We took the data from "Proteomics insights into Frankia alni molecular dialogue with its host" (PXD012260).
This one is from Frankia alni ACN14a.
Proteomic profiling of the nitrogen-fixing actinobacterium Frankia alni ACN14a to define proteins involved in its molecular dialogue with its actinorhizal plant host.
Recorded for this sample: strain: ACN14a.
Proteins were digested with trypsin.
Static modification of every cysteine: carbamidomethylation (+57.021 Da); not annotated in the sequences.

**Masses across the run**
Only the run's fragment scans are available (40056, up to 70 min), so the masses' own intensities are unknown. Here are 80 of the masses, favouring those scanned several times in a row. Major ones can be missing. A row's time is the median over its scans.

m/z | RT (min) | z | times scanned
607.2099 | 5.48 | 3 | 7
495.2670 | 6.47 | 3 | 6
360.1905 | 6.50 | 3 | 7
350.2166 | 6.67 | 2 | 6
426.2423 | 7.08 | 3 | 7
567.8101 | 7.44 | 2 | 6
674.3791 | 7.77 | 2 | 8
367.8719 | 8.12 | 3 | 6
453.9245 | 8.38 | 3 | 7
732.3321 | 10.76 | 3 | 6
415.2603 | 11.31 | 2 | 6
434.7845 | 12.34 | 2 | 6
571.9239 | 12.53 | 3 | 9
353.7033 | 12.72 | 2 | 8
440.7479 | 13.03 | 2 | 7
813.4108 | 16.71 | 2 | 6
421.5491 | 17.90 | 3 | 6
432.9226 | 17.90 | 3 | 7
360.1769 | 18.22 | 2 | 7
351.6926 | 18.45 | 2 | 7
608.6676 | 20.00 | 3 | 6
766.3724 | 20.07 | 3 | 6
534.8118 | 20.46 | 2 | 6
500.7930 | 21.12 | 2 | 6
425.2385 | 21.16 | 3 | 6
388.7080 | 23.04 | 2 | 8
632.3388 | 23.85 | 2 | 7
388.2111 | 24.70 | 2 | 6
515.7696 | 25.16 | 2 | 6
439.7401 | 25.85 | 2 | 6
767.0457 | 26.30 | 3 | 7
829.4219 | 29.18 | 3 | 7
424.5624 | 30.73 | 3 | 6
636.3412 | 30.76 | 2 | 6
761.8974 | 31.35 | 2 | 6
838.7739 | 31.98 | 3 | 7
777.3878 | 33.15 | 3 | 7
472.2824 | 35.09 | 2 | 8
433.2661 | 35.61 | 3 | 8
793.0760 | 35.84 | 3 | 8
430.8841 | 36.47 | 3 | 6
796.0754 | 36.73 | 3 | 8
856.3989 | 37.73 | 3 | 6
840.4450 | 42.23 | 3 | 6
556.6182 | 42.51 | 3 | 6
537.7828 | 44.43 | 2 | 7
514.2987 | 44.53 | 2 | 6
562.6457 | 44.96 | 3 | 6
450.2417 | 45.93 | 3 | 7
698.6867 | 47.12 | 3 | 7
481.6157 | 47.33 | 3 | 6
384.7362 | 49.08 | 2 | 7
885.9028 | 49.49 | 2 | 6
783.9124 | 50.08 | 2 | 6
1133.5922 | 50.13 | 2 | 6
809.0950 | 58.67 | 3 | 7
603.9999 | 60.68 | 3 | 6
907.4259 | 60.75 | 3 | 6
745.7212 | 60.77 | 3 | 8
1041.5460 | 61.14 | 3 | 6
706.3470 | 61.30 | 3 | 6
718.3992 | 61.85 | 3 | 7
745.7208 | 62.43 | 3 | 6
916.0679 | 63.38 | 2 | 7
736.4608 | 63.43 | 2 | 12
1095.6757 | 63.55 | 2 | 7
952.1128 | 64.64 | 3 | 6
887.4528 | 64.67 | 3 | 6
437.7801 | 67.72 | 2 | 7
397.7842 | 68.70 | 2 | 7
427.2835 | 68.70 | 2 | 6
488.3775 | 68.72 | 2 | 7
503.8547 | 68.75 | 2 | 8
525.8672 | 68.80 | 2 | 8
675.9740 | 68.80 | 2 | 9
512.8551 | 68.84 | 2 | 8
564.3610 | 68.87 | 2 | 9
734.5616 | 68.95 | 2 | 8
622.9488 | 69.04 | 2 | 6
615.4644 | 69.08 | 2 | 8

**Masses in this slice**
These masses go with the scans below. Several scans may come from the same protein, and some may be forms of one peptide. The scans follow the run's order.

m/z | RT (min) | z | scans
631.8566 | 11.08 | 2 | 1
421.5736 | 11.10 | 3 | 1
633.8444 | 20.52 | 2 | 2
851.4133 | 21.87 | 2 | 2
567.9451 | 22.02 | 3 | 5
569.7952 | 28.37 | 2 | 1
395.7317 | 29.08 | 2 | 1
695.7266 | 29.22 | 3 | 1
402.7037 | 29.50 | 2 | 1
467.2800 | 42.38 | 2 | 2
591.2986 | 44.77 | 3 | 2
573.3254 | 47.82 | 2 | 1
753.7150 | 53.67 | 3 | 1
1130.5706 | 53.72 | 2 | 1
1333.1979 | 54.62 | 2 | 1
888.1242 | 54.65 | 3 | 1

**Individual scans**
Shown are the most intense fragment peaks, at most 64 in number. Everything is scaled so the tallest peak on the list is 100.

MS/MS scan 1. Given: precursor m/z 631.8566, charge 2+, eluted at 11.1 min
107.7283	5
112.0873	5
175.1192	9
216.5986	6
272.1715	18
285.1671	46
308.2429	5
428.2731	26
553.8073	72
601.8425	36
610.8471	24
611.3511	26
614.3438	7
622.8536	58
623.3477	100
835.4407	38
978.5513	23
Proposed peptides:
* GARPPAAVDRPR [high, 90%]
Protein: SAM-dependent MTase RsmB/NOP-type domain-containing protein (FRAAL5224, Q0RF90)
Peaks accounted for:
107.7283	5	none
112.0873	5	imm(R-NH3)
175.1192	9	y1
216.5986	6	none
272.1715	18	y2
285.1671	46	b3
308.2429	5	none
428.2731	26	y3
553.8073	72	none
601.8425	36	none
610.8471	24	none
611.3511	26	none
614.3438	7	none
622.8536	58	prec-H2O++
623.3477	100	prec-NH3++
835.4407	38	b9
978.5513	23	y9

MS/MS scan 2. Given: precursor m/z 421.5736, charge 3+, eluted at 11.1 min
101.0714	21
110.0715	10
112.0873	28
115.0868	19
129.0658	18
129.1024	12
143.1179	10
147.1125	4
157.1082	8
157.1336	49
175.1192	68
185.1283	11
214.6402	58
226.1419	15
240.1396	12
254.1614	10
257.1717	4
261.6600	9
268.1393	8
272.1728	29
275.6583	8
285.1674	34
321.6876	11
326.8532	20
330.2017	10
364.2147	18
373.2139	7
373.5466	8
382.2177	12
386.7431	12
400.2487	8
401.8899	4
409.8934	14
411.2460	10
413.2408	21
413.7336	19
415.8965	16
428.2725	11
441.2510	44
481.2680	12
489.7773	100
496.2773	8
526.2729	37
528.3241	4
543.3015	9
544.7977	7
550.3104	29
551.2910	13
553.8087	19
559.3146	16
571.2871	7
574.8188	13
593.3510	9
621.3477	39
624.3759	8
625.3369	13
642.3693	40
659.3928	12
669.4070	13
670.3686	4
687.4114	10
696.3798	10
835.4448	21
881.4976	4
The same neutral mass as scan 1, at another charge and at about the same time. Shared peaks include that scan's b3, b9, y1, y2 and y3.
Proposed peptides:
* GARPPAAVDRPR [very high, 99%]
Protein: SAM-dependent MTase RsmB/NOP-type domain-containing protein (FRAAL5224, Q0RF90)
Peaks accounted for:
101.0714	21	a2
110.0715	10	none
112.0873	28	imm(R-NH3)
115.0868	19	none
129.0658	18	b2
129.1024	12	none
143.1179	10	none
147.1125	4	none
157.1082	8	y1-H2O
157.1336	49	none
175.1192	68	y1
185.1283	11	none
214.6402	58	y3++
226.1419	15	none
240.1396	12	b5++
254.1614	10	y2-H2O
257.1717	4	a3
261.6600	9	none
268.1393	8	b3-NH3
272.1728	29	y2
275.6583	8	b6++
285.1674	34	b3
321.6876	11	y5++
326.8532	20	y9+++
330.2017	10	none
364.2147	18	none
373.2139	7	none
373.5466	8	none
382.2177	12	b4
386.7431	12	none
400.2487	8	none
401.8899	4	none
409.8934	14	none
411.2460	10	y3-NH3
413.2408	21	none
413.7336	19	none
415.8965	16	prec-NH3+++
428.2725	11	y3
441.2510	44	y8++
481.2680	12	y9-NH3++
489.7773	100	y9++
496.2773	8	b10++
526.2729	37	y4-NH3
528.3241	4	none
543.3015	9	y4
544.7977	7	b11++
550.3104	29	b6
551.2910	13	none
553.8087	19	none
559.3146	16	y10-NH3++
571.2871	7	none
574.8188	13	none
593.3510	9	a7
621.3477	39	b7
624.3759	8	none
625.3369	13	y5-NH3
642.3693	40	y5
659.3928	12	none
669.4070	13	none
670.3686	4	none
687.4114	10	none
696.3798	10	y6-NH3
835.4448	21	b9
881.4976	4	y8

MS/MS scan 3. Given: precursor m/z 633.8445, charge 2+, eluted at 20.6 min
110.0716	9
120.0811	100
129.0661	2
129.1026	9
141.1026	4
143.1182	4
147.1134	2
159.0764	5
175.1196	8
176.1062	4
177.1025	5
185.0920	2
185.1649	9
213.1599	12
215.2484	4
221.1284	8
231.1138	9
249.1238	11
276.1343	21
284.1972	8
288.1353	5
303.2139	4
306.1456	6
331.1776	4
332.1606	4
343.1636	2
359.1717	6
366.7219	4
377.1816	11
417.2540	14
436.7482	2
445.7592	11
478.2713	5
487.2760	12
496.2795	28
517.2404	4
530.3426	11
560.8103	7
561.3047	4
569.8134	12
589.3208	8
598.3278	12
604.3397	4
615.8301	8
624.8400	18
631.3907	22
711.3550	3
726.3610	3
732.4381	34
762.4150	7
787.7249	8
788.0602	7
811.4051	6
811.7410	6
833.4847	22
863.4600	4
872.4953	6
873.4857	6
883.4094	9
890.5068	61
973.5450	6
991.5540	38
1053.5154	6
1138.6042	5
Proposed peptides:
* AGFTGTTTLNRK [very high, 99%]
Protein: Lipid/polyisoprenoid-binding YceI-like domain-containing protein (FRAAL1996, Q0RP88)
Peaks accounted for:
110.0716	9	none
120.0811	100	imm(F)
129.0661	2	b2
129.1026	9	y1-H2O
141.1026	4	none
143.1182	4	none
147.1134	2	y1
159.0764	5	int TG
175.1196	8	none
176.1062	4	none
177.1025	5	none
185.0920	2	none
185.1649	9	none
213.1599	12	none
215.2484	4	none
221.1284	8	int FT-CO
231.1138	9	int FT-H2O
249.1238	11	int FT
276.1343	21	b3
284.1972	8	none
288.1353	5	int GFT-H2O
303.2139	4	y2
306.1456	6	int GFT
331.1776	4	none
332.1606	4	none
343.1636	2	none
359.1717	6	b4-H2O
366.7219	4	y6++
377.1816	11	b4
417.2540	14	y3
436.7482	2	y8-H2O++
445.7592	11	y8++
478.2713	5	none
487.2760	12	y9-H2O++
496.2795	28	y9++
517.2404	4	b6-H2O
530.3426	11	y4
560.8103	7	y10-H2O++
561.3047	4	y10-NH3++
569.8134	12	y10++
589.3208	8	y11-H2O++
598.3278	12	y11++
604.3397	4	none
615.8301	8	none
624.8400	18	prec-H2O++
631.3907	22	y5
711.3550	3	none
726.3610	3	none
732.4381	34	y6
762.4150	7	none
787.7249	8	none
788.0602	7	none
811.4051	6	none
811.7410	6	none
833.4847	22	y7
863.4600	4	none
872.4953	6	y8-H2O
873.4857	6	y8-NH3
883.4094	9	none
890.5068	61	y8
973.5450	6	y9-H2O
991.5540	38	y9
1053.5154	6	none
1138.6042	5	none

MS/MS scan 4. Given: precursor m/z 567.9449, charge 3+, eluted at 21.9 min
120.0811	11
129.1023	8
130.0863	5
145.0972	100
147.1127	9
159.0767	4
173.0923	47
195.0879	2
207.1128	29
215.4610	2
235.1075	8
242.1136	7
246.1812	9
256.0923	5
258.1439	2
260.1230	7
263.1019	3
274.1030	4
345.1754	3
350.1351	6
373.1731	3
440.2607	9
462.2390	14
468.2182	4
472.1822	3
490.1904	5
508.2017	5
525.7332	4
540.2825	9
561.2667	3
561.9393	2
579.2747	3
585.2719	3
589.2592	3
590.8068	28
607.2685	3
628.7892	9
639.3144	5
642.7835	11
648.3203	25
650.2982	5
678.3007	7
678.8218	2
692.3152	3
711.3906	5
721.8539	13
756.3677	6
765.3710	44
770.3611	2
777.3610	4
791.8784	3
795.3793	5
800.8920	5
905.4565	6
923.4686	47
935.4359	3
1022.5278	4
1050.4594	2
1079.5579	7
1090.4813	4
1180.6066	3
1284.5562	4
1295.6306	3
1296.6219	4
Proposed peptides:
* TASFDTGVPDRDGHVK [very high, 99%]
Protein: Lipid/polyisoprenoid-binding YceI-like domain-containing protein (FRAAL1996, Q0RP88)
Peaks accounted for:
120.0811	11	imm(F)
129.1023	8	y1-H2O
130.0863	5	y1-NH3
145.0972	100	a2
147.1127	9	y1
159.0767	4	int AS
173.0923	47	b2
195.0879	2	int GH
207.1128	29	int SF-CO
215.4610	2	none
235.1075	8	int SF
242.1136	7	b3-H2O
246.1812	9	y2
256.0923	5	int DTG-H2O
258.1439	2	int TGV
260.1230	7	b3
263.1019	3	int FD
274.1030	4	int DTG
345.1754	3	none
350.1351	6	int SFD
373.1731	3	int DTGV
440.2607	9	y4
462.2390	14	y8++
468.2182	4	none
472.1822	3	none
490.1904	5	none
508.2017	5	none
525.7332	4	none
540.2825	9	y10++
561.2667	3	none
561.9393	2	prec-H2O+++
579.2747	3	none
585.2719	3	none
589.2592	3	none
590.8068	28	y11++
607.2685	3	none
628.7892	9	none
639.3144	5	y12-H2O++
642.7835	11	none
648.3203	25	y12++
650.2982	5	none
678.3007	7	none
678.8218	2	none
692.3152	3	none
711.3906	5	y6
721.8539	13	y13++
756.3677	6	y14-H2O++
765.3710	44	y14++
770.3611	2	none
777.3610	4	none
791.8784	3	y15-H2O++
795.3793	5	none
800.8920	5	y15++
905.4565	6	y8-H2O
923.4686	47	y8
935.4359	3	none
1022.5278	4	y9
1050.4594	2	none
1079.5579	7	y10
1090.4813	4	none
1180.6066	3	y11
1284.5562	4	none
1295.6306	3	y12
1296.6219	4	none

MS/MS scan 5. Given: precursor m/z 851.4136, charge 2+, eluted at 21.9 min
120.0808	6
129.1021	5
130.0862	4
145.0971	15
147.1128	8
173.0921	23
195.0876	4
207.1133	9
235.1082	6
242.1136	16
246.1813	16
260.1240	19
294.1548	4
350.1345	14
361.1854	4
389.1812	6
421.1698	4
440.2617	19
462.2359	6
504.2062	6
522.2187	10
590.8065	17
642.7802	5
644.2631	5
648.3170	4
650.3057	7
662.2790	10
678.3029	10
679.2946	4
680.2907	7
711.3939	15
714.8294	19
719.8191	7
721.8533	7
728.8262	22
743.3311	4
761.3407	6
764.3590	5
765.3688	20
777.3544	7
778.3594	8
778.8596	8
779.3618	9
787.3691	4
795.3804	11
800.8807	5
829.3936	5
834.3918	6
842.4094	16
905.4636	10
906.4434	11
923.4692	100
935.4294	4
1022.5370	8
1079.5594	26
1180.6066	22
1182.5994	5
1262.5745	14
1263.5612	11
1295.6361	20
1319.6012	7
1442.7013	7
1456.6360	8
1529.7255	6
The same neutral mass as scan 4, in a different charge state and at about the same time. Shared peaks include scan 4's y9, y10, y11, y11++, y12, y12++, y13++ and y14++.
Proposed peptides:
* TASFDTGVPDRDGHVK [very high, 99%]
Protein: Lipid/polyisoprenoid-binding YceI-like domain-containing protein (FRAAL1996, Q0RP88)
Peaks accounted for:
120.0808	6	imm(F)
129.1021	5	y1-H2O
130.0862	4	y1-NH3
145.0971	15	a2
147.1128	8	y1
173.0921	23	b2
195.0876	4	int GH
207.1133	9	int SF-CO
235.1082	6	int SF
242.1136	16	b3-H2O
246.1813	16	y2
260.1240	19	b3
294.1548	4	int GHV
350.1345	14	int SFD
361.1854	4	none
389.1812	6	b4-H2O
421.1698	4	int ASFD
440.2617	19	y4
462.2359	6	y8++
504.2062	6	b5-H2O
522.2187	10	b5
590.8065	17	y11++
642.7802	5	none
644.2631	5	none
648.3170	4	y12++
650.3057	7	none
662.2790	10	b7-H2O
678.3029	10	none
679.2946	4	none
680.2907	7	b7
711.3939	15	y6
714.8294	19	none
719.8191	7	b14-H2O++
721.8533	7	y13++
728.8262	22	b14++
743.3311	4	none
761.3407	6	b8-H2O
764.3590	5	none
765.3688	20	y14++
777.3544	7	none
778.3594	8	b15++
778.8596	8	b15++ iso1
779.3618	9	b8
787.3691	4	none
795.3804	11	none
800.8807	5	none
829.3936	5	none
834.3918	6	none
842.4094	16	prec-H2O++
905.4636	10	y8-H2O
906.4434	11	y8-NH3
923.4692	100	y8
935.4294	4	none
1022.5370	8	y9
1079.5594	26	y10
1180.6066	22	y11
1182.5994	5	none
1262.5745	14	b12
1263.5612	11	none
1295.6361	20	y12
1319.6012	7	none
1442.7013	7	y13
1456.6360	8	b14
1529.7255	6	y14

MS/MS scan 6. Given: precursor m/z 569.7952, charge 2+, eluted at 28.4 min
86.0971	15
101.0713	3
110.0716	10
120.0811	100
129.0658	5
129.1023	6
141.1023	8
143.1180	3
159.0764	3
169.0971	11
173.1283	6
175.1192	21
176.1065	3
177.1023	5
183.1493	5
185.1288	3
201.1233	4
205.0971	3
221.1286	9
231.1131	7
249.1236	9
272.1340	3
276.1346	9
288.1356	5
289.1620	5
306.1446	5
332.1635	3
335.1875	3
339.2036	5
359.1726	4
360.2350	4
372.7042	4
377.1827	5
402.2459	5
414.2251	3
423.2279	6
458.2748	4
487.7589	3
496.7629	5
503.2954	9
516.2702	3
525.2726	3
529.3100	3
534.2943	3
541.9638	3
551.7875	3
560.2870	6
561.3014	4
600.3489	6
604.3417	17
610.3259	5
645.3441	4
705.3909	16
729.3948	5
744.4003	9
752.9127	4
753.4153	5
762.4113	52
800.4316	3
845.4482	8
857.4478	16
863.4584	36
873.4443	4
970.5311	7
Relative to scan 3, the neutral mass is about 128.10 Da lighter. Shared peaks include scan 3's b2, b3 and b4. Moved by the same mass: scan 3's y2 to 175.1192 (y1 here), y3 to 289.1620 (y2 here), y4 to 402.2459 (y3 here), y5 to 503.2954 (y4 here), y6 to 604.3417 (y5 here).
Proposed peptides:
* AGFTGTTTLNR [very high, 99%]
Protein: Lipid/polyisoprenoid-binding YceI-like domain-containing protein (FRAAL1996, Q0RP88)
Peaks accounted for:
86.0971	15	imm(L/I)
101.0713	3	a2
110.0716	10	none
120.0811	100	imm(F)
129.0658	5	b2
129.1023	6	none
141.1023	8	none
143.1180	3	none
159.0764	3	int TG
169.0971	11	none
173.1283	6	none
175.1192	21	y1
176.1065	3	none
177.1023	5	int GF-CO
183.1493	5	none
185.1288	3	none
201.1233	4	none
205.0971	3	int GF
221.1286	9	int FT-CO
231.1131	7	int FT-H2O
249.1236	9	int FT
272.1340	3	y2-NH3
276.1346	9	b3
288.1356	5	int GFT-H2O
289.1620	5	y2
306.1446	5	int GFT
332.1635	3	none
335.1875	3	none
339.2036	5	none
359.1726	4	b4-H2O
360.2350	4	none
372.7042	4	y7-H2O++
377.1827	5	b4
402.2459	5	y3
414.2251	3	none
423.2279	6	y8-H2O++
458.2748	4	none
487.7589	3	none
496.7629	5	y9-H2O++
503.2954	9	y4
516.2702	3	none
525.2726	3	y10-H2O++
529.3100	3	none
534.2943	3	none
541.9638	3	none
551.7875	3	none
560.2870	6	none
561.3014	4	none
600.3489	6	none
604.3417	17	y5
610.3259	5	none
645.3441	4	none
705.3909	16	y6
729.3948	5	none
744.4003	9	y7-H2O
752.9127	4	none
753.4153	5	none
762.4113	52	y7
800.4316	3	none
845.4482	8	y8-H2O
857.4478	16	none
863.4584	36	y8
873.4443	4	none
970.5311	7	none
Another precursor seems to contribute: APLGAEAAPSVR, charge 2, m/z 569.81; its peaks: 169.0971 = b2 | 339.2036 = b4 | 458.2748 = y4 | 529.3100 = y5 | 600.3489 = y6 | 729.3948 = y7 | 800.4316 = y8 | 857.4478 = y9 | 970.5311 = y10

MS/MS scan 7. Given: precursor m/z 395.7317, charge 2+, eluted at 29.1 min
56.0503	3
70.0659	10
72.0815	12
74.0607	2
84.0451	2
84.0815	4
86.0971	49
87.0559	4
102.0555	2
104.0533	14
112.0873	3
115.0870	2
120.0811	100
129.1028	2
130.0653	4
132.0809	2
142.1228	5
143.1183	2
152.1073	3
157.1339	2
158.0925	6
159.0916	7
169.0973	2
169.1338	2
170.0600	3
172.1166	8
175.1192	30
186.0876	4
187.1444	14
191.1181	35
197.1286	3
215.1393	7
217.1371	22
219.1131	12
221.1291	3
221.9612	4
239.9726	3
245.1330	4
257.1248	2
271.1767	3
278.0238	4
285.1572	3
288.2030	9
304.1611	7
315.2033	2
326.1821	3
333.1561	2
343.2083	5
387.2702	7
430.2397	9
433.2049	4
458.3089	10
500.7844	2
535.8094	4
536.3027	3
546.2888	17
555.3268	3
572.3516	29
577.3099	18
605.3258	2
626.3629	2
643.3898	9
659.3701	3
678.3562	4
Proposed peptides:
* FANAVLR [very high, 99%]
Protein: SAM-dependent MTase RsmB/NOP-type domain-containing protein (FRAAL5224, Q0RF90)
Peaks accounted for:
56.0503	3	none
70.0659	10	none
72.0815	12	imm(V)
74.0607	2	none
84.0451	2	none
84.0815	4	none
86.0971	49	imm(L/I)
87.0559	4	imm(N)
102.0555	2	none
104.0533	14	none
112.0873	3	imm(R-NH3)
115.0870	2	none
120.0811	100	imm(F)
129.1028	2	none
130.0653	4	none
132.0809	2	none
142.1228	5	none
143.1183	2	none
152.1073	3	none
157.1339	2	none
158.0925	6	y1-NH3
159.0916	7	none
169.0973	2	none
169.1338	2	none
170.0600	3	none
172.1166	8	none
175.1192	30	y1
186.0876	4	int AN
187.1444	14	none
191.1181	35	a2
197.1286	3	none
215.1393	7	none
217.1371	22	none
219.1131	12	b2
221.1291	3	none
221.9612	4	none
239.9726	3	none
245.1330	4	none
257.1248	2	int ANA
271.1767	3	y2-NH3
278.0238	4	none
285.1572	3	int NAV
288.2030	9	y2
304.1611	7	none
315.2033	2	none
326.1821	3	none
333.1561	2	b3
343.2083	5	none
387.2702	7	y3
430.2397	9	none
433.2049	4	none
458.3089	10	y4
500.7844	2	none
535.8094	4	none
536.3027	3	none
546.2888	17	none
555.3268	3	y5-NH3
572.3516	29	y5
577.3099	18	none
605.3258	2	none
626.3629	2	y6-NH3
643.3898	9	y6
659.3701	3	none
678.3562	4	none

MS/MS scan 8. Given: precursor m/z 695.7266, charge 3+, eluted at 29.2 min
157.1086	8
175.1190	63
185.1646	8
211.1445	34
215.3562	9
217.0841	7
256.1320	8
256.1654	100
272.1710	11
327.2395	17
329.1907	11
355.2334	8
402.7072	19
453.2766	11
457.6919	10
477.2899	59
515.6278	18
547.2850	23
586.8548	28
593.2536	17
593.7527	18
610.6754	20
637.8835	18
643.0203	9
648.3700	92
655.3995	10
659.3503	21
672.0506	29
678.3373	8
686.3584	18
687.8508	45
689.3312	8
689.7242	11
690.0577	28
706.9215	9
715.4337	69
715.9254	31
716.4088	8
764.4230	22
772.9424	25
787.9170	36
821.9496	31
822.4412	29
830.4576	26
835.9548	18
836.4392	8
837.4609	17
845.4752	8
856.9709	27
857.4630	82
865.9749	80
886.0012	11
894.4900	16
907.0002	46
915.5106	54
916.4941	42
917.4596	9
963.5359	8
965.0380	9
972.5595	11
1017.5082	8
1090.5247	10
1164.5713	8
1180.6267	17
Proposed peptides:
* AALVADDTRPAVHLVARPGR [very high, 99%]
Protein: SAM-dependent MTase RsmB/NOP-type domain-containing protein (FRAAL5224, Q0RF90)
Peaks accounted for:
157.1086	8	y1-H2O
175.1190	63	y1
185.1646	8	none
211.1445	34	none
215.3562	9	none
217.0841	7	int DT
256.1320	8	none
256.1654	100	b3
272.1710	11	none
327.2395	17	a4
329.1907	11	y3
355.2334	8	b4
402.7072	19	none
453.2766	11	y8++
457.6919	10	none
477.2899	59	none
515.6278	18	none
547.2850	23	none
586.8548	28	y11++
593.2536	17	none
593.7527	18	none
610.6754	20	y17+++
637.8835	18	none
643.0203	9	none
648.3700	92	y18+++
655.3995	10	y6
659.3503	21	b13++
672.0506	29	y19+++
678.3373	8	none
686.3584	18	none
687.8508	45	none
689.3312	8	none
689.7242	11	prec-H2O+++
690.0577	28	prec-NH3+++
706.9215	9	y13-NH3++
715.4337	69	y13++
715.9254	31	none
716.4088	8	none
764.4230	22	y14-NH3++
772.9424	25	y14++
787.9170	36	none
821.9496	31	y15-NH3++
822.4412	29	none
830.4576	26	y15++
835.9548	18	none
836.4392	8	none
837.4609	17	none
845.4752	8	none
856.9709	27	y16-H2O++
857.4630	82	y16-NH3++
865.9749	80	y16++
886.0012	11	none
894.4900	16	none
907.0002	46	y17-NH3++
915.5106	54	y17++
916.4941	42	none
917.4596	9	none
963.5359	8	y18-NH3++
965.0380	9	none
972.5595	11	none
1017.5082	8	none
1090.5247	10	none
1164.5713	8	none
1180.6267	17	b12

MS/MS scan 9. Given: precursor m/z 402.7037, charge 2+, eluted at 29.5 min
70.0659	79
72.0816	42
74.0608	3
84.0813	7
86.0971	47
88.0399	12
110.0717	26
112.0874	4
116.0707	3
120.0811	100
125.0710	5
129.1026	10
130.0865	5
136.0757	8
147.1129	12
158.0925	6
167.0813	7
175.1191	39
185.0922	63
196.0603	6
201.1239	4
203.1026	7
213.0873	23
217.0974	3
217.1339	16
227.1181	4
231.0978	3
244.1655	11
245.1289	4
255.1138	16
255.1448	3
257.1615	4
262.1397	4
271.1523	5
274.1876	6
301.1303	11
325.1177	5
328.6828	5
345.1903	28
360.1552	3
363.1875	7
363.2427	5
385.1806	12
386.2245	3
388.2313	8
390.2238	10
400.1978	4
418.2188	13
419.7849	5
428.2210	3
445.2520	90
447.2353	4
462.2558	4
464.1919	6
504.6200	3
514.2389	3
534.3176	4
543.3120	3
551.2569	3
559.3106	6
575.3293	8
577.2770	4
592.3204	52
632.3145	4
Proposed peptides:
* DPFGNVR [very high, 99%]
Protein: Lipid/polyisoprenoid-binding YceI-like domain-containing protein (FRAAL1996, Q0RP88)
Peaks accounted for:
70.0659	79	imm(P)
72.0816	42	imm(V)
74.0608	3	none
84.0813	7	none
86.0971	47	none
88.0399	12	a1
110.0717	26	none
112.0874	4	imm(R-NH3)
116.0707	3	none
120.0811	100	imm(F)
125.0710	5	none
129.1026	10	none
130.0865	5	none
136.0757	8	none
147.1129	12	none
158.0925	6	y1-NH3
167.0813	7	none
175.1191	39	y1
185.0922	63	a2
196.0603	6	none
201.1239	4	none
203.1026	7	none
213.0873	23	b2
217.0974	3	none
217.1339	16	int PF-CO
227.1181	4	none
231.0978	3	none
244.1655	11	none
245.1289	4	int PF
255.1138	16	none
255.1448	3	none
257.1615	4	y2-NH3
262.1397	4	none
271.1523	5	none
274.1876	6	y2
301.1303	11	none
325.1177	5	none
328.6828	5	none
345.1903	28	y6++
360.1552	3	b3
363.1875	7	none
363.2427	5	none
385.1806	12	none
386.2245	3	none
388.2313	8	y3
390.2238	10	none
400.1978	4	none
418.2188	13	none
419.7849	5	none
428.2210	3	y4-NH3
445.2520	90	y4
447.2353	4	none
462.2558	4	none
464.1919	6	none
504.6200	3	none
514.2389	3	none
534.3176	4	none
543.3120	3	none
551.2569	3	none
559.3106	6	none
575.3293	8	none
577.2770	4	none
592.3204	52	y5
632.3145	4	none

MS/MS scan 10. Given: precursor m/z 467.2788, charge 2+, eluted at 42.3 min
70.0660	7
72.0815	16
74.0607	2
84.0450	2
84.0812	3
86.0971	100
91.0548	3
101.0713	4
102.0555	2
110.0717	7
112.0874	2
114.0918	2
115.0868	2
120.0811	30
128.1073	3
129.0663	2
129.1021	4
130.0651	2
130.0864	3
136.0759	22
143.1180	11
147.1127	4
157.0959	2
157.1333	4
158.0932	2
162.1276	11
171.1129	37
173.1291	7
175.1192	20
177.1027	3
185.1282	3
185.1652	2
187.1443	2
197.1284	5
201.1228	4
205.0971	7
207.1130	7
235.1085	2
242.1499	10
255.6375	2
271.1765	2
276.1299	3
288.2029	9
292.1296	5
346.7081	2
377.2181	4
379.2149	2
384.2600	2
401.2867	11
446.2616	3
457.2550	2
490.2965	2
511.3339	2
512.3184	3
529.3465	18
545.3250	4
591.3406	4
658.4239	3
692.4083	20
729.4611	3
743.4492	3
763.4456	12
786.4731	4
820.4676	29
Proposed peptides:
* LGAYQLLR [very high, 99%]
Protein: SAM-dependent MTase RsmB/NOP-type domain-containing protein (FRAAL5224, Q0RF90)
Peaks accounted for:
70.0660	7	none
72.0815	16	none
74.0607	2	none
84.0450	2	imm(Q-NH3)
84.0812	3	none
86.0971	100	imm(L/I)
91.0548	3	none
101.0713	4	imm(Q)
102.0555	2	none
110.0717	7	none
112.0874	2	imm(R-NH3)
114.0918	2	none
115.0868	2	none
120.0811	30	none
128.1073	3	none
129.0663	2	int GA
129.1021	4	none
130.0651	2	none
130.0864	3	none
136.0759	22	imm(Y)
143.1180	11	a2
147.1127	4	none
157.0959	2	none
157.1333	4	none
158.0932	2	y1-NH3
162.1276	11	none
171.1129	37	b2
173.1291	7	none
175.1192	20	y1
177.1027	3	none
185.1282	3	none
185.1652	2	none
187.1443	2	none
197.1284	5	none
201.1228	4	none
205.0971	7	none
207.1130	7	int AY-CO
235.1085	2	int AY
242.1499	10	b3
255.6375	2	none
271.1765	2	y2-NH3
276.1299	3	none
288.2029	9	y2
292.1296	5	int YQ
346.7081	2	y5++
377.2181	4	none
379.2149	2	none
384.2600	2	y3-NH3
401.2867	11	y3
446.2616	3	none
457.2550	2	none
490.2965	2	none
511.3339	2	y4-H2O
512.3184	3	y4-NH3
529.3465	18	y4
545.3250	4	none
591.3406	4	none
658.4239	3	none
692.4083	20	y5
729.4611	3	none
743.4492	3	none
763.4456	12	y6
786.4731	4	none
820.4676	29	y7

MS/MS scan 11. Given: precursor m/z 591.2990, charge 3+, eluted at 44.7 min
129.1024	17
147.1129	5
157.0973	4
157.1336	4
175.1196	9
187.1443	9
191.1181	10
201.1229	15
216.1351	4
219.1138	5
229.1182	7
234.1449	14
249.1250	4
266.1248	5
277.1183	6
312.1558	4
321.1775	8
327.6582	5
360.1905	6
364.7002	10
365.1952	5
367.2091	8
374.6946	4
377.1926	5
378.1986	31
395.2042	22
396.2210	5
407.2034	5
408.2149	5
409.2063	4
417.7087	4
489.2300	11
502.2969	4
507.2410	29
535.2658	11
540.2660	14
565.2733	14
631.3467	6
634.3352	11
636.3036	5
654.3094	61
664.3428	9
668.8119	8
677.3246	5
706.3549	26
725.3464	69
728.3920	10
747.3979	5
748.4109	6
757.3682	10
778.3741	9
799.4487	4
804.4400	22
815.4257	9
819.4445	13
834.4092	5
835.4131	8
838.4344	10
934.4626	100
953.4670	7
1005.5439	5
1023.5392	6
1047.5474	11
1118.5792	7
Proposed peptides:
* GVTHPVDLDIAFEGSSK [very high, 99%]
Protein: Lipid/polyisoprenoid-binding YceI-like domain-containing protein (FRAAL1996, Q0RP88)
Peaks accounted for:
129.1024	17	a2
147.1129	5	y1
157.0973	4	b2
157.1336	4	none
175.1196	9	none
187.1443	9	none
191.1181	10	int AF-CO
201.1229	15	int VT
216.1351	4	y2-H2O
219.1138	5	int AF
229.1182	7	int DL
234.1449	14	y2
249.1250	4	int FE-CO
266.1248	5	none
277.1183	6	int FE
312.1558	4	int PVD
321.1775	8	y3
327.6582	5	y6++
360.1905	6	y4-H2O
364.7002	10	none
365.1952	5	none
367.2091	8	a4
374.6946	4	none
377.1926	5	b4-H2O
378.1986	31	y4
395.2042	22	b4
396.2210	5	none
407.2034	5	none
408.2149	5	none
409.2063	4	none
417.7087	4	none
489.2300	11	y5-H2O
502.2969	4	none
507.2410	29	y5
535.2658	11	none
540.2660	14	int PVDLD
565.2733	14	none
631.3467	6	none
634.3352	11	none
636.3036	5	y6-H2O
654.3094	61	y6
664.3428	9	none
668.8119	8	none
677.3246	5	none
706.3549	26	b7
725.3464	69	y7
728.3920	10	none
747.3979	5	none
748.4109	6	none
757.3682	10	none
778.3741	9	none
799.4487	4	none
804.4400	22	none
815.4257	9	none
819.4445	13	none
834.4092	5	none
835.4131	8	none
838.4344	10	y8
934.4626	100	b9
953.4670	7	y9
1005.5439	5	none
1023.5392	6	none
1047.5474	11	b10
1118.5792	7	b11

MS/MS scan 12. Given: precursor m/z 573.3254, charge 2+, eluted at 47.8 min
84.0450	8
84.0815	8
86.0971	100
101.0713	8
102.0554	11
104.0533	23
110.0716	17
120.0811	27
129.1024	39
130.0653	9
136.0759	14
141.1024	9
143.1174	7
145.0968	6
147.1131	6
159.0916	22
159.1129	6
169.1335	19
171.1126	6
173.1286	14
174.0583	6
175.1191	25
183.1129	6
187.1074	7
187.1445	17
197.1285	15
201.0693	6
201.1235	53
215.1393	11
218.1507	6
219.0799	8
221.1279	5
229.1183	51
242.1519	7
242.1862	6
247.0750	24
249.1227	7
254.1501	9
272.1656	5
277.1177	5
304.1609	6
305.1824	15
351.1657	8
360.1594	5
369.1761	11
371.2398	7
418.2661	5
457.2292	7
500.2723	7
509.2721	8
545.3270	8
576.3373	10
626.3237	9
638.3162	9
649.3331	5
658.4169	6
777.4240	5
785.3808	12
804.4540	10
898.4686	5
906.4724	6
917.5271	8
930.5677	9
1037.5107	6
Proposed peptides:
* VELDISAIKAS [very high, 99%]
Protein: Lipid/polyisoprenoid-binding YceI-like domain-containing protein (FRAAL1996, Q0RP88)
Peaks accounted for:
84.0450	8	imm(E-H2O)
84.0815	8	imm(K-NH3)
86.0971	100	imm(L/I)
101.0713	8	none
102.0554	11	imm(E)
104.0533	23	none
110.0716	17	none
120.0811	27	none
129.1024	39	none
130.0653	9	none
136.0759	14	none
141.1024	9	none
143.1174	7	none
145.0968	6	none
147.1131	6	none
159.0916	22	none
159.1129	6	none
169.1335	19	none
171.1126	6	none
173.1286	14	none
174.0583	6	none
175.1191	25	none
183.1129	6	none
187.1074	7	none
187.1445	17	none
197.1285	15	none
201.0693	6	none
201.1235	53	a2
215.1393	11	none
218.1507	6	none
219.0799	8	none
221.1279	5	none
229.1183	51	b2
242.1519	7	none
242.1862	6	none
247.0750	24	none
249.1227	7	none
254.1501	9	none
272.1656	5	none
277.1177	5	none
304.1609	6	none
305.1824	15	y3
351.1657	8	none
360.1594	5	none
369.1761	11	none
371.2398	7	none
418.2661	5	y4
457.2292	7	b4
500.2723	7	none
509.2721	8	none
545.3270	8	none
576.3373	10	y6
626.3237	9	none
638.3162	9	none
649.3331	5	none
658.4169	6	none
777.4240	5	none
785.3808	12	none
804.4540	10	y8
898.4686	5	none
906.4724	6	none
917.5271	8	y9
930.5677	9	none
1037.5107	6	none

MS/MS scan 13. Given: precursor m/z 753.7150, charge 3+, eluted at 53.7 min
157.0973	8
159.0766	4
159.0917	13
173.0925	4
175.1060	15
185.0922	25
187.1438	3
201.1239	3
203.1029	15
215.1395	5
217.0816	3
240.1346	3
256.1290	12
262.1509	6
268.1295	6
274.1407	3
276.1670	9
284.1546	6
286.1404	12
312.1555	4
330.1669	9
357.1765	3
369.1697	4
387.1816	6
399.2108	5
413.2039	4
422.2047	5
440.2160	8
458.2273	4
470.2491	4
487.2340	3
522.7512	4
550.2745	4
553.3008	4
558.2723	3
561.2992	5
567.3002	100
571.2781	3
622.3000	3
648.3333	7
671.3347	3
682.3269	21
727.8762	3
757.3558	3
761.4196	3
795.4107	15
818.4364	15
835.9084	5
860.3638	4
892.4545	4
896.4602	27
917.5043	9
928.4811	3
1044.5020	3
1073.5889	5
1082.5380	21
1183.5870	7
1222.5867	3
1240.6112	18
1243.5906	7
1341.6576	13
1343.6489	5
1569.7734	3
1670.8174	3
Proposed peptides:
* TTTTALTDLTGTWTIDPAHSR [very high, 99%]
Protein: Lipid/polyisoprenoid-binding YceI-like domain-containing protein (FRAAL1996, Q0RP88)
Peaks accounted for:
157.0973	8	none
159.0766	4	int TG
159.0917	13	imm(W)
173.0925	4	int TA
175.1060	15	a2
185.0922	25	b2-H2O
187.1438	3	int LT-CO
201.1239	3	none
203.1029	15	b2
215.1395	5	int LT
217.0816	3	int TD
240.1346	3	none
256.1290	12	int TTA-H2O
262.1509	6	y2
268.1295	6	none
274.1407	3	int TTA
276.1670	9	none
284.1546	6	y5++
286.1404	12	b3-H2O
312.1555	4	int LTD-H2O
330.1669	9	int LTD
357.1765	3	none
369.1697	4	none
387.1816	6	none
399.2108	5	y3
413.2039	4	none
422.2047	5	none
440.2160	8	y8-NH3++
458.2273	4	b5-H2O
470.2491	4	y4
487.2340	3	none
522.7512	4	none
550.2745	4	y5-NH3
553.3008	4	none
558.2723	3	none
561.2992	5	none
567.3002	100	y5
571.2781	3	none
622.3000	3	none
648.3333	7	none
671.3347	3	y12++
682.3269	21	y6
727.8762	3	y13++
757.3558	3	none
761.4196	3	none
795.4107	15	y7
818.4364	15	none
835.9084	5	y15++
860.3638	4	none
892.4545	4	y16++
896.4602	27	y8
917.5043	9	none
928.4811	3	none
1044.5020	3	none
1073.5889	5	none
1082.5380	21	y9
1183.5870	7	y10
1222.5867	3	y11-H2O
1240.6112	18	y11
1243.5906	7	none
1341.6576	13	y12
1343.6489	5	none
1569.7734	3	y14
1670.8174	3	y15

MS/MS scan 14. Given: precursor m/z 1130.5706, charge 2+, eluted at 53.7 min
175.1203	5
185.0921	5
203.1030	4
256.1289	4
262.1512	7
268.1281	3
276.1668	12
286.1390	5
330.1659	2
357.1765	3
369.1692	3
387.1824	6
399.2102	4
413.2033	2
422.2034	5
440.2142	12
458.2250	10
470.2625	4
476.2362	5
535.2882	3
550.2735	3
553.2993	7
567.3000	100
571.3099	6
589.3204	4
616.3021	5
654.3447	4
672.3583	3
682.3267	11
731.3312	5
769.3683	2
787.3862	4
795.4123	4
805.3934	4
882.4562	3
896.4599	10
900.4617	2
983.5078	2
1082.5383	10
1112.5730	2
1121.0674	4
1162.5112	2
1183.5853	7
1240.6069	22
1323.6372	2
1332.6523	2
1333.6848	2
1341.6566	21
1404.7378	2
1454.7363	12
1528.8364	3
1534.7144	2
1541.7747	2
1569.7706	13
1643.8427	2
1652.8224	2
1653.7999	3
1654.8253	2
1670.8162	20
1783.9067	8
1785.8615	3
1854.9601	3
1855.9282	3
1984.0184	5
Proposed peptides:
* TTTTALTDLTGTWTIDPAHSR selected as M+1 [very high, 99%]
Protein: Lipid/polyisoprenoid-binding YceI-like domain-containing protein (FRAAL1996, Q0RP88)
Peaks accounted for:
175.1203	5	y1
185.0921	5	b2-H2O
203.1030	4	b2
256.1289	4	none
262.1512	7	y2
268.1281	3	none
276.1668	12	none
286.1390	5	b3-H2O
330.1659	2	int LTD
357.1765	3	none
369.1692	3	none
387.1824	6	none
399.2102	4	y3
413.2033	2	none
422.2034	5	none
440.2142	12	none
458.2250	10	b5-H2O
470.2625	4	none
476.2362	5	b5
535.2882	3	none
550.2735	3	y5-NH3
553.2993	7	none
567.3000	100	y5
571.3099	6	b6-H2O
589.3204	4	b6
616.3021	5	none
654.3447	4	none
672.3583	3	b7-H2O
682.3267	11	y6
731.3312	5	none
769.3683	2	none
787.3862	4	b8-H2O
795.4123	4	y7
805.3934	4	b8
882.4562	3	none
896.4599	10	y8
900.4617	2	b9-H2O
983.5078	2	none
1082.5383	10	y9
1112.5730	2	none
1121.0674	4	prec-H2O++
1162.5112	2	none
1183.5853	7	y10
1240.6069	22	y11
1323.6372	2	y12-H2O
1332.6523	2	none
1333.6848	2	none
1341.6566	21	y12
1404.7378	2	none
1454.7363	12	y13
1528.8364	3	none
1534.7144	2	none
1541.7747	2	none
1569.7706	13	y14
1643.8427	2	none
1652.8224	2	none
1653.7999	3	y15-NH3
1654.8253	2	none
1670.8162	20	y15
1783.9067	8	y16
1785.8615	3	none
1854.9601	3	none
1855.9282	3	none
1984.0184	5	none

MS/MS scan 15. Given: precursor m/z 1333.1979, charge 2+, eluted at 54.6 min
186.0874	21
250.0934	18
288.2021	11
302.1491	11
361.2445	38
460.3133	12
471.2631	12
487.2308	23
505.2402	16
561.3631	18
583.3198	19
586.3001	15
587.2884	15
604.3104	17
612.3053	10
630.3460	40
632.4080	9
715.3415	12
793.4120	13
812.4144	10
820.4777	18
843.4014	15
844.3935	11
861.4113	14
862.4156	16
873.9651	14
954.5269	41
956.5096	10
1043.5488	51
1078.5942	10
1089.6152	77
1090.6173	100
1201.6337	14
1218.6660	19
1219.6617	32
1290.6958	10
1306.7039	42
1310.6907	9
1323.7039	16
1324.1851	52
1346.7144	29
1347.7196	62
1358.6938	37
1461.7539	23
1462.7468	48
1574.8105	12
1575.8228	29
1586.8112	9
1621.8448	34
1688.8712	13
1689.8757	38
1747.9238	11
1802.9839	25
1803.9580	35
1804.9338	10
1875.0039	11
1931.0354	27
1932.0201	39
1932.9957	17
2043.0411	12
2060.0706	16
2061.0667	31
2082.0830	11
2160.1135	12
Proposed peptides:
* GQFTAVEGALNLDGAEPTASTATVTIK selected as M+3 [high, 85%]
Protein: Lipid/polyisoprenoid-binding YceI-like domain-containing protein (FRAAL1996, Q0RP88)
Peaks accounted for:
186.0874	21	b2
250.0934	18	none
288.2021	11	none
302.1491	11	none
361.2445	38	y3
460.3133	12	y4
471.2631	12	none
487.2308	23	b5-H2O
505.2402	16	b5
561.3631	18	y5
583.3198	19	none
586.3001	15	b6-H2O
587.2884	15	b6-NH3
604.3104	17	b6
612.3053	10	none
630.3460	40	none
632.4080	9	none
715.3415	12	b7-H2O
793.4120	13	none
812.4144	10	none
820.4777	18	y8
843.4014	15	b9-H2O
844.3935	11	none
861.4113	14	b9
862.4156	16	b9 iso1
873.9651	14	none
954.5269	41	none
956.5096	10	y20-H2O++
1043.5488	51	none
1078.5942	10	none
1089.6152	77	y11
1090.6173	100	y11 iso1
1201.6337	14	b12
1218.6660	19	y12
1219.6617	32	y12 iso1
1290.6958	10	none
1306.7039	42	none
1310.6907	9	none
1323.7039	16	none
1324.1851	52	none
1346.7144	29	y14
1347.7196	62	y14 iso1
1358.6938	37	none
1461.7539	23	y15
1462.7468	48	y15 iso1
1574.8105	12	none
1575.8228	29	none
1586.8112	9	none
1621.8448	34	none
1688.8712	13	y17
1689.8757	38	y17 iso1
1747.9238	11	none
1802.9839	25	none
1803.9580	35	none
1804.9338	10	none
1875.0039	11	none
1931.0354	27	none
1932.0201	39	none
1932.9957	17	none
2043.0411	12	none
2060.0706	16	none
2061.0667	31	none
2082.0830	11	none
2160.1135	12	none

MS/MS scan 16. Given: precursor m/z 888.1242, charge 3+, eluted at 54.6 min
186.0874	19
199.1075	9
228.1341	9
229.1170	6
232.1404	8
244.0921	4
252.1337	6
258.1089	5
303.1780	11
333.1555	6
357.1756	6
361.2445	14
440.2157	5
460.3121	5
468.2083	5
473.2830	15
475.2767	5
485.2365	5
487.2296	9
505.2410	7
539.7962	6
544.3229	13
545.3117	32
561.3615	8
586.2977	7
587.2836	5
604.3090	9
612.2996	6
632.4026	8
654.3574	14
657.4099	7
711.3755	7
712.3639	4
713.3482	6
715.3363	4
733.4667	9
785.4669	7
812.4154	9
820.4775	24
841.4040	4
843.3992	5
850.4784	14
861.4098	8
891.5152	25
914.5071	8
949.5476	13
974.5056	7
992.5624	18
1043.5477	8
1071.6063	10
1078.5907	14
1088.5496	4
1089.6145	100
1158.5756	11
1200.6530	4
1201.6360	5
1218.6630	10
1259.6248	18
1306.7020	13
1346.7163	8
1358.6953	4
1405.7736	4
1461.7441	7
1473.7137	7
Proposed peptides:
* GQFTAVEGALNLDGAEPTASTATVTIK [very high, 99%]
Protein: Lipid/polyisoprenoid-binding YceI-like domain-containing protein (FRAAL1996, Q0RP88)
Peaks accounted for:
186.0874	19	b2
199.1075	9	int PT
228.1341	9	int LN
229.1170	6	int VE
232.1404	8	none
244.0921	4	int DGA
252.1337	6	none
258.1089	5	int EGA
303.1780	11	none
333.1555	6	b3
357.1756	6	int AVEG
361.2445	14	y3
440.2157	5	none
460.3121	5	y4
468.2083	5	none
473.2830	15	none
475.2767	5	none
485.2365	5	none
487.2296	9	b5-H2O
505.2410	7	b5
539.7962	6	none
544.3229	13	none
545.3117	32	y11++
561.3615	8	y5
586.2977	7	b6-H2O
587.2836	5	b6-NH3
604.3090	9	b6
612.2996	6	none
632.4026	8	y6
654.3574	14	none
657.4099	7	none
711.3755	7	none
712.3639	4	none
713.3482	6	none
715.3363	4	b7-H2O
733.4667	9	none
785.4669	7	none
812.4154	9	none
820.4775	24	y8
841.4040	4	none
843.3992	5	b9-H2O
850.4784	14	none
861.4098	8	b9
891.5152	25	y9
914.5071	8	none
949.5476	13	none
974.5056	7	none
992.5624	18	y10
1043.5477	8	none
1071.6063	10	y11-H2O
1078.5907	14	none
1088.5496	4	none
1089.6145	100	y11
1158.5756	11	none
1200.6530	4	y12-H2O
1201.6360	5	none
1218.6630	10	y12
1259.6248	18	none
1306.7020	13	none
1346.7163	8	y14
1358.6953	4	none
1405.7736	4	none
1461.7441	7	y15
1473.7137	7	none
Another precursor seems to contribute: RLPSEAPVVELDVTDEEQLAGLAGR, charge 3, m/z 888.80; its peaks: 232.1404 = y2 | 303.1780 = y3 | 473.2830 = y5 | 544.3229 = y6 | 654.3574 = b6 | 785.4669 = y8 | 850.4784 = b8 | 914.5071 = y9 | 949.5476 = b9 | 1043.5477 = y10 | 1078.5907 = b10 | 1158.5756 = y11 | 1259.6248 = y12 | 1306.7020 = b12 | 1358.6953 = y13 | 1405.7736 = b13 | 1473.7137 = y14

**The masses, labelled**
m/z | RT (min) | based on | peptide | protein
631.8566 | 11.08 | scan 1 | GARPPAAVDRPR | SAM-dependent MTase RsmB/NOP-type domain-containing protein (Q0RF90)
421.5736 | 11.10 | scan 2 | GARPPAAVDRPR | SAM-dependent MTase RsmB/NOP-type domain-containing protein (Q0RF90)
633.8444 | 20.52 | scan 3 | AGFTGTTTLNRK | Lipid/polyisoprenoid-binding YceI-like domain-containing protein (Q0RP88)
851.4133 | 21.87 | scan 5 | TASFDTGVPDRDGHVK | Lipid/polyisoprenoid-binding YceI-like domain-containing protein (Q0RP88)
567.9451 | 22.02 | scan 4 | TASFDTGVPDRDGHVK | Lipid/polyisoprenoid-binding YceI-like domain-containing protein (Q0RP88)
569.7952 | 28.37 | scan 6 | AGFTGTTTLNR | Lipid/polyisoprenoid-binding YceI-like domain-containing protein (Q0RP88)
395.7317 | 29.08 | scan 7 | FANAVLR | SAM-dependent MTase RsmB/NOP-type domain-containing protein (Q0RF90)
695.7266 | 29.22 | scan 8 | AALVADDTRPAVHLVARPGR | SAM-dependent MTase RsmB/NOP-type domain-containing protein (Q0RF90)
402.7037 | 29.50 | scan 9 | DPFGNVR | Lipid/polyisoprenoid-binding YceI-like domain-containing protein (Q0RP88)
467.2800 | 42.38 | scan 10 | LGAYQLLR | SAM-dependent MTase RsmB/NOP-type domain-containing protein (Q0RF90)
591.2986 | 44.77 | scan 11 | GVTHPVDLDIAFEGSSK | Lipid/polyisoprenoid-binding YceI-like domain-containing protein (Q0RP88)
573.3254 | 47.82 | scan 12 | VELDISAIKAS | Lipid/polyisoprenoid-binding YceI-like domain-containing protein (Q0RP88)
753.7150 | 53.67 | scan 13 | TTTTALTDLTGTWTIDPAHSR | Lipid/polyisoprenoid-binding YceI-like domain-containing protein (Q0RP88)
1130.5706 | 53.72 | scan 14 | TTTTALTDLTGTWTIDPAHSR selected as M+1 | Lipid/polyisoprenoid-binding YceI-like domain-containing protein (Q0RP88)
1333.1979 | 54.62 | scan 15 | GQFTAVEGALNLDGAEPTASTATVTIK selected as M+3 | Lipid/polyisoprenoid-binding YceI-like domain-containing protein (Q0RP88)
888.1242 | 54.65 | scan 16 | GQFTAVEGALNLDGAEPTASTATVTIK | Lipid/polyisoprenoid-binding YceI-like domain-containing protein (Q0RP88)

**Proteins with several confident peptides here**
- Scans 1, 2, 7, 8 and 10: 4 peptides of SAM-dependent MTase RsmB/NOP-type domain-containing protein (FRAAL5224, Q0RF90). These scans cover residues 11-22, 99-106, 133-139 and 196-215 of its 497 residues.
- Scans 3, 4, 5, 6, 9, 11, 12, 13, 14, 15 and 16: 8 peptides of Lipid/polyisoprenoid-binding YceI-like domain-containing protein (FRAAL1996, Q0RP88). These scans cover residues 2-22, 37-79, 118-153 and 176-186 of its 186 residues.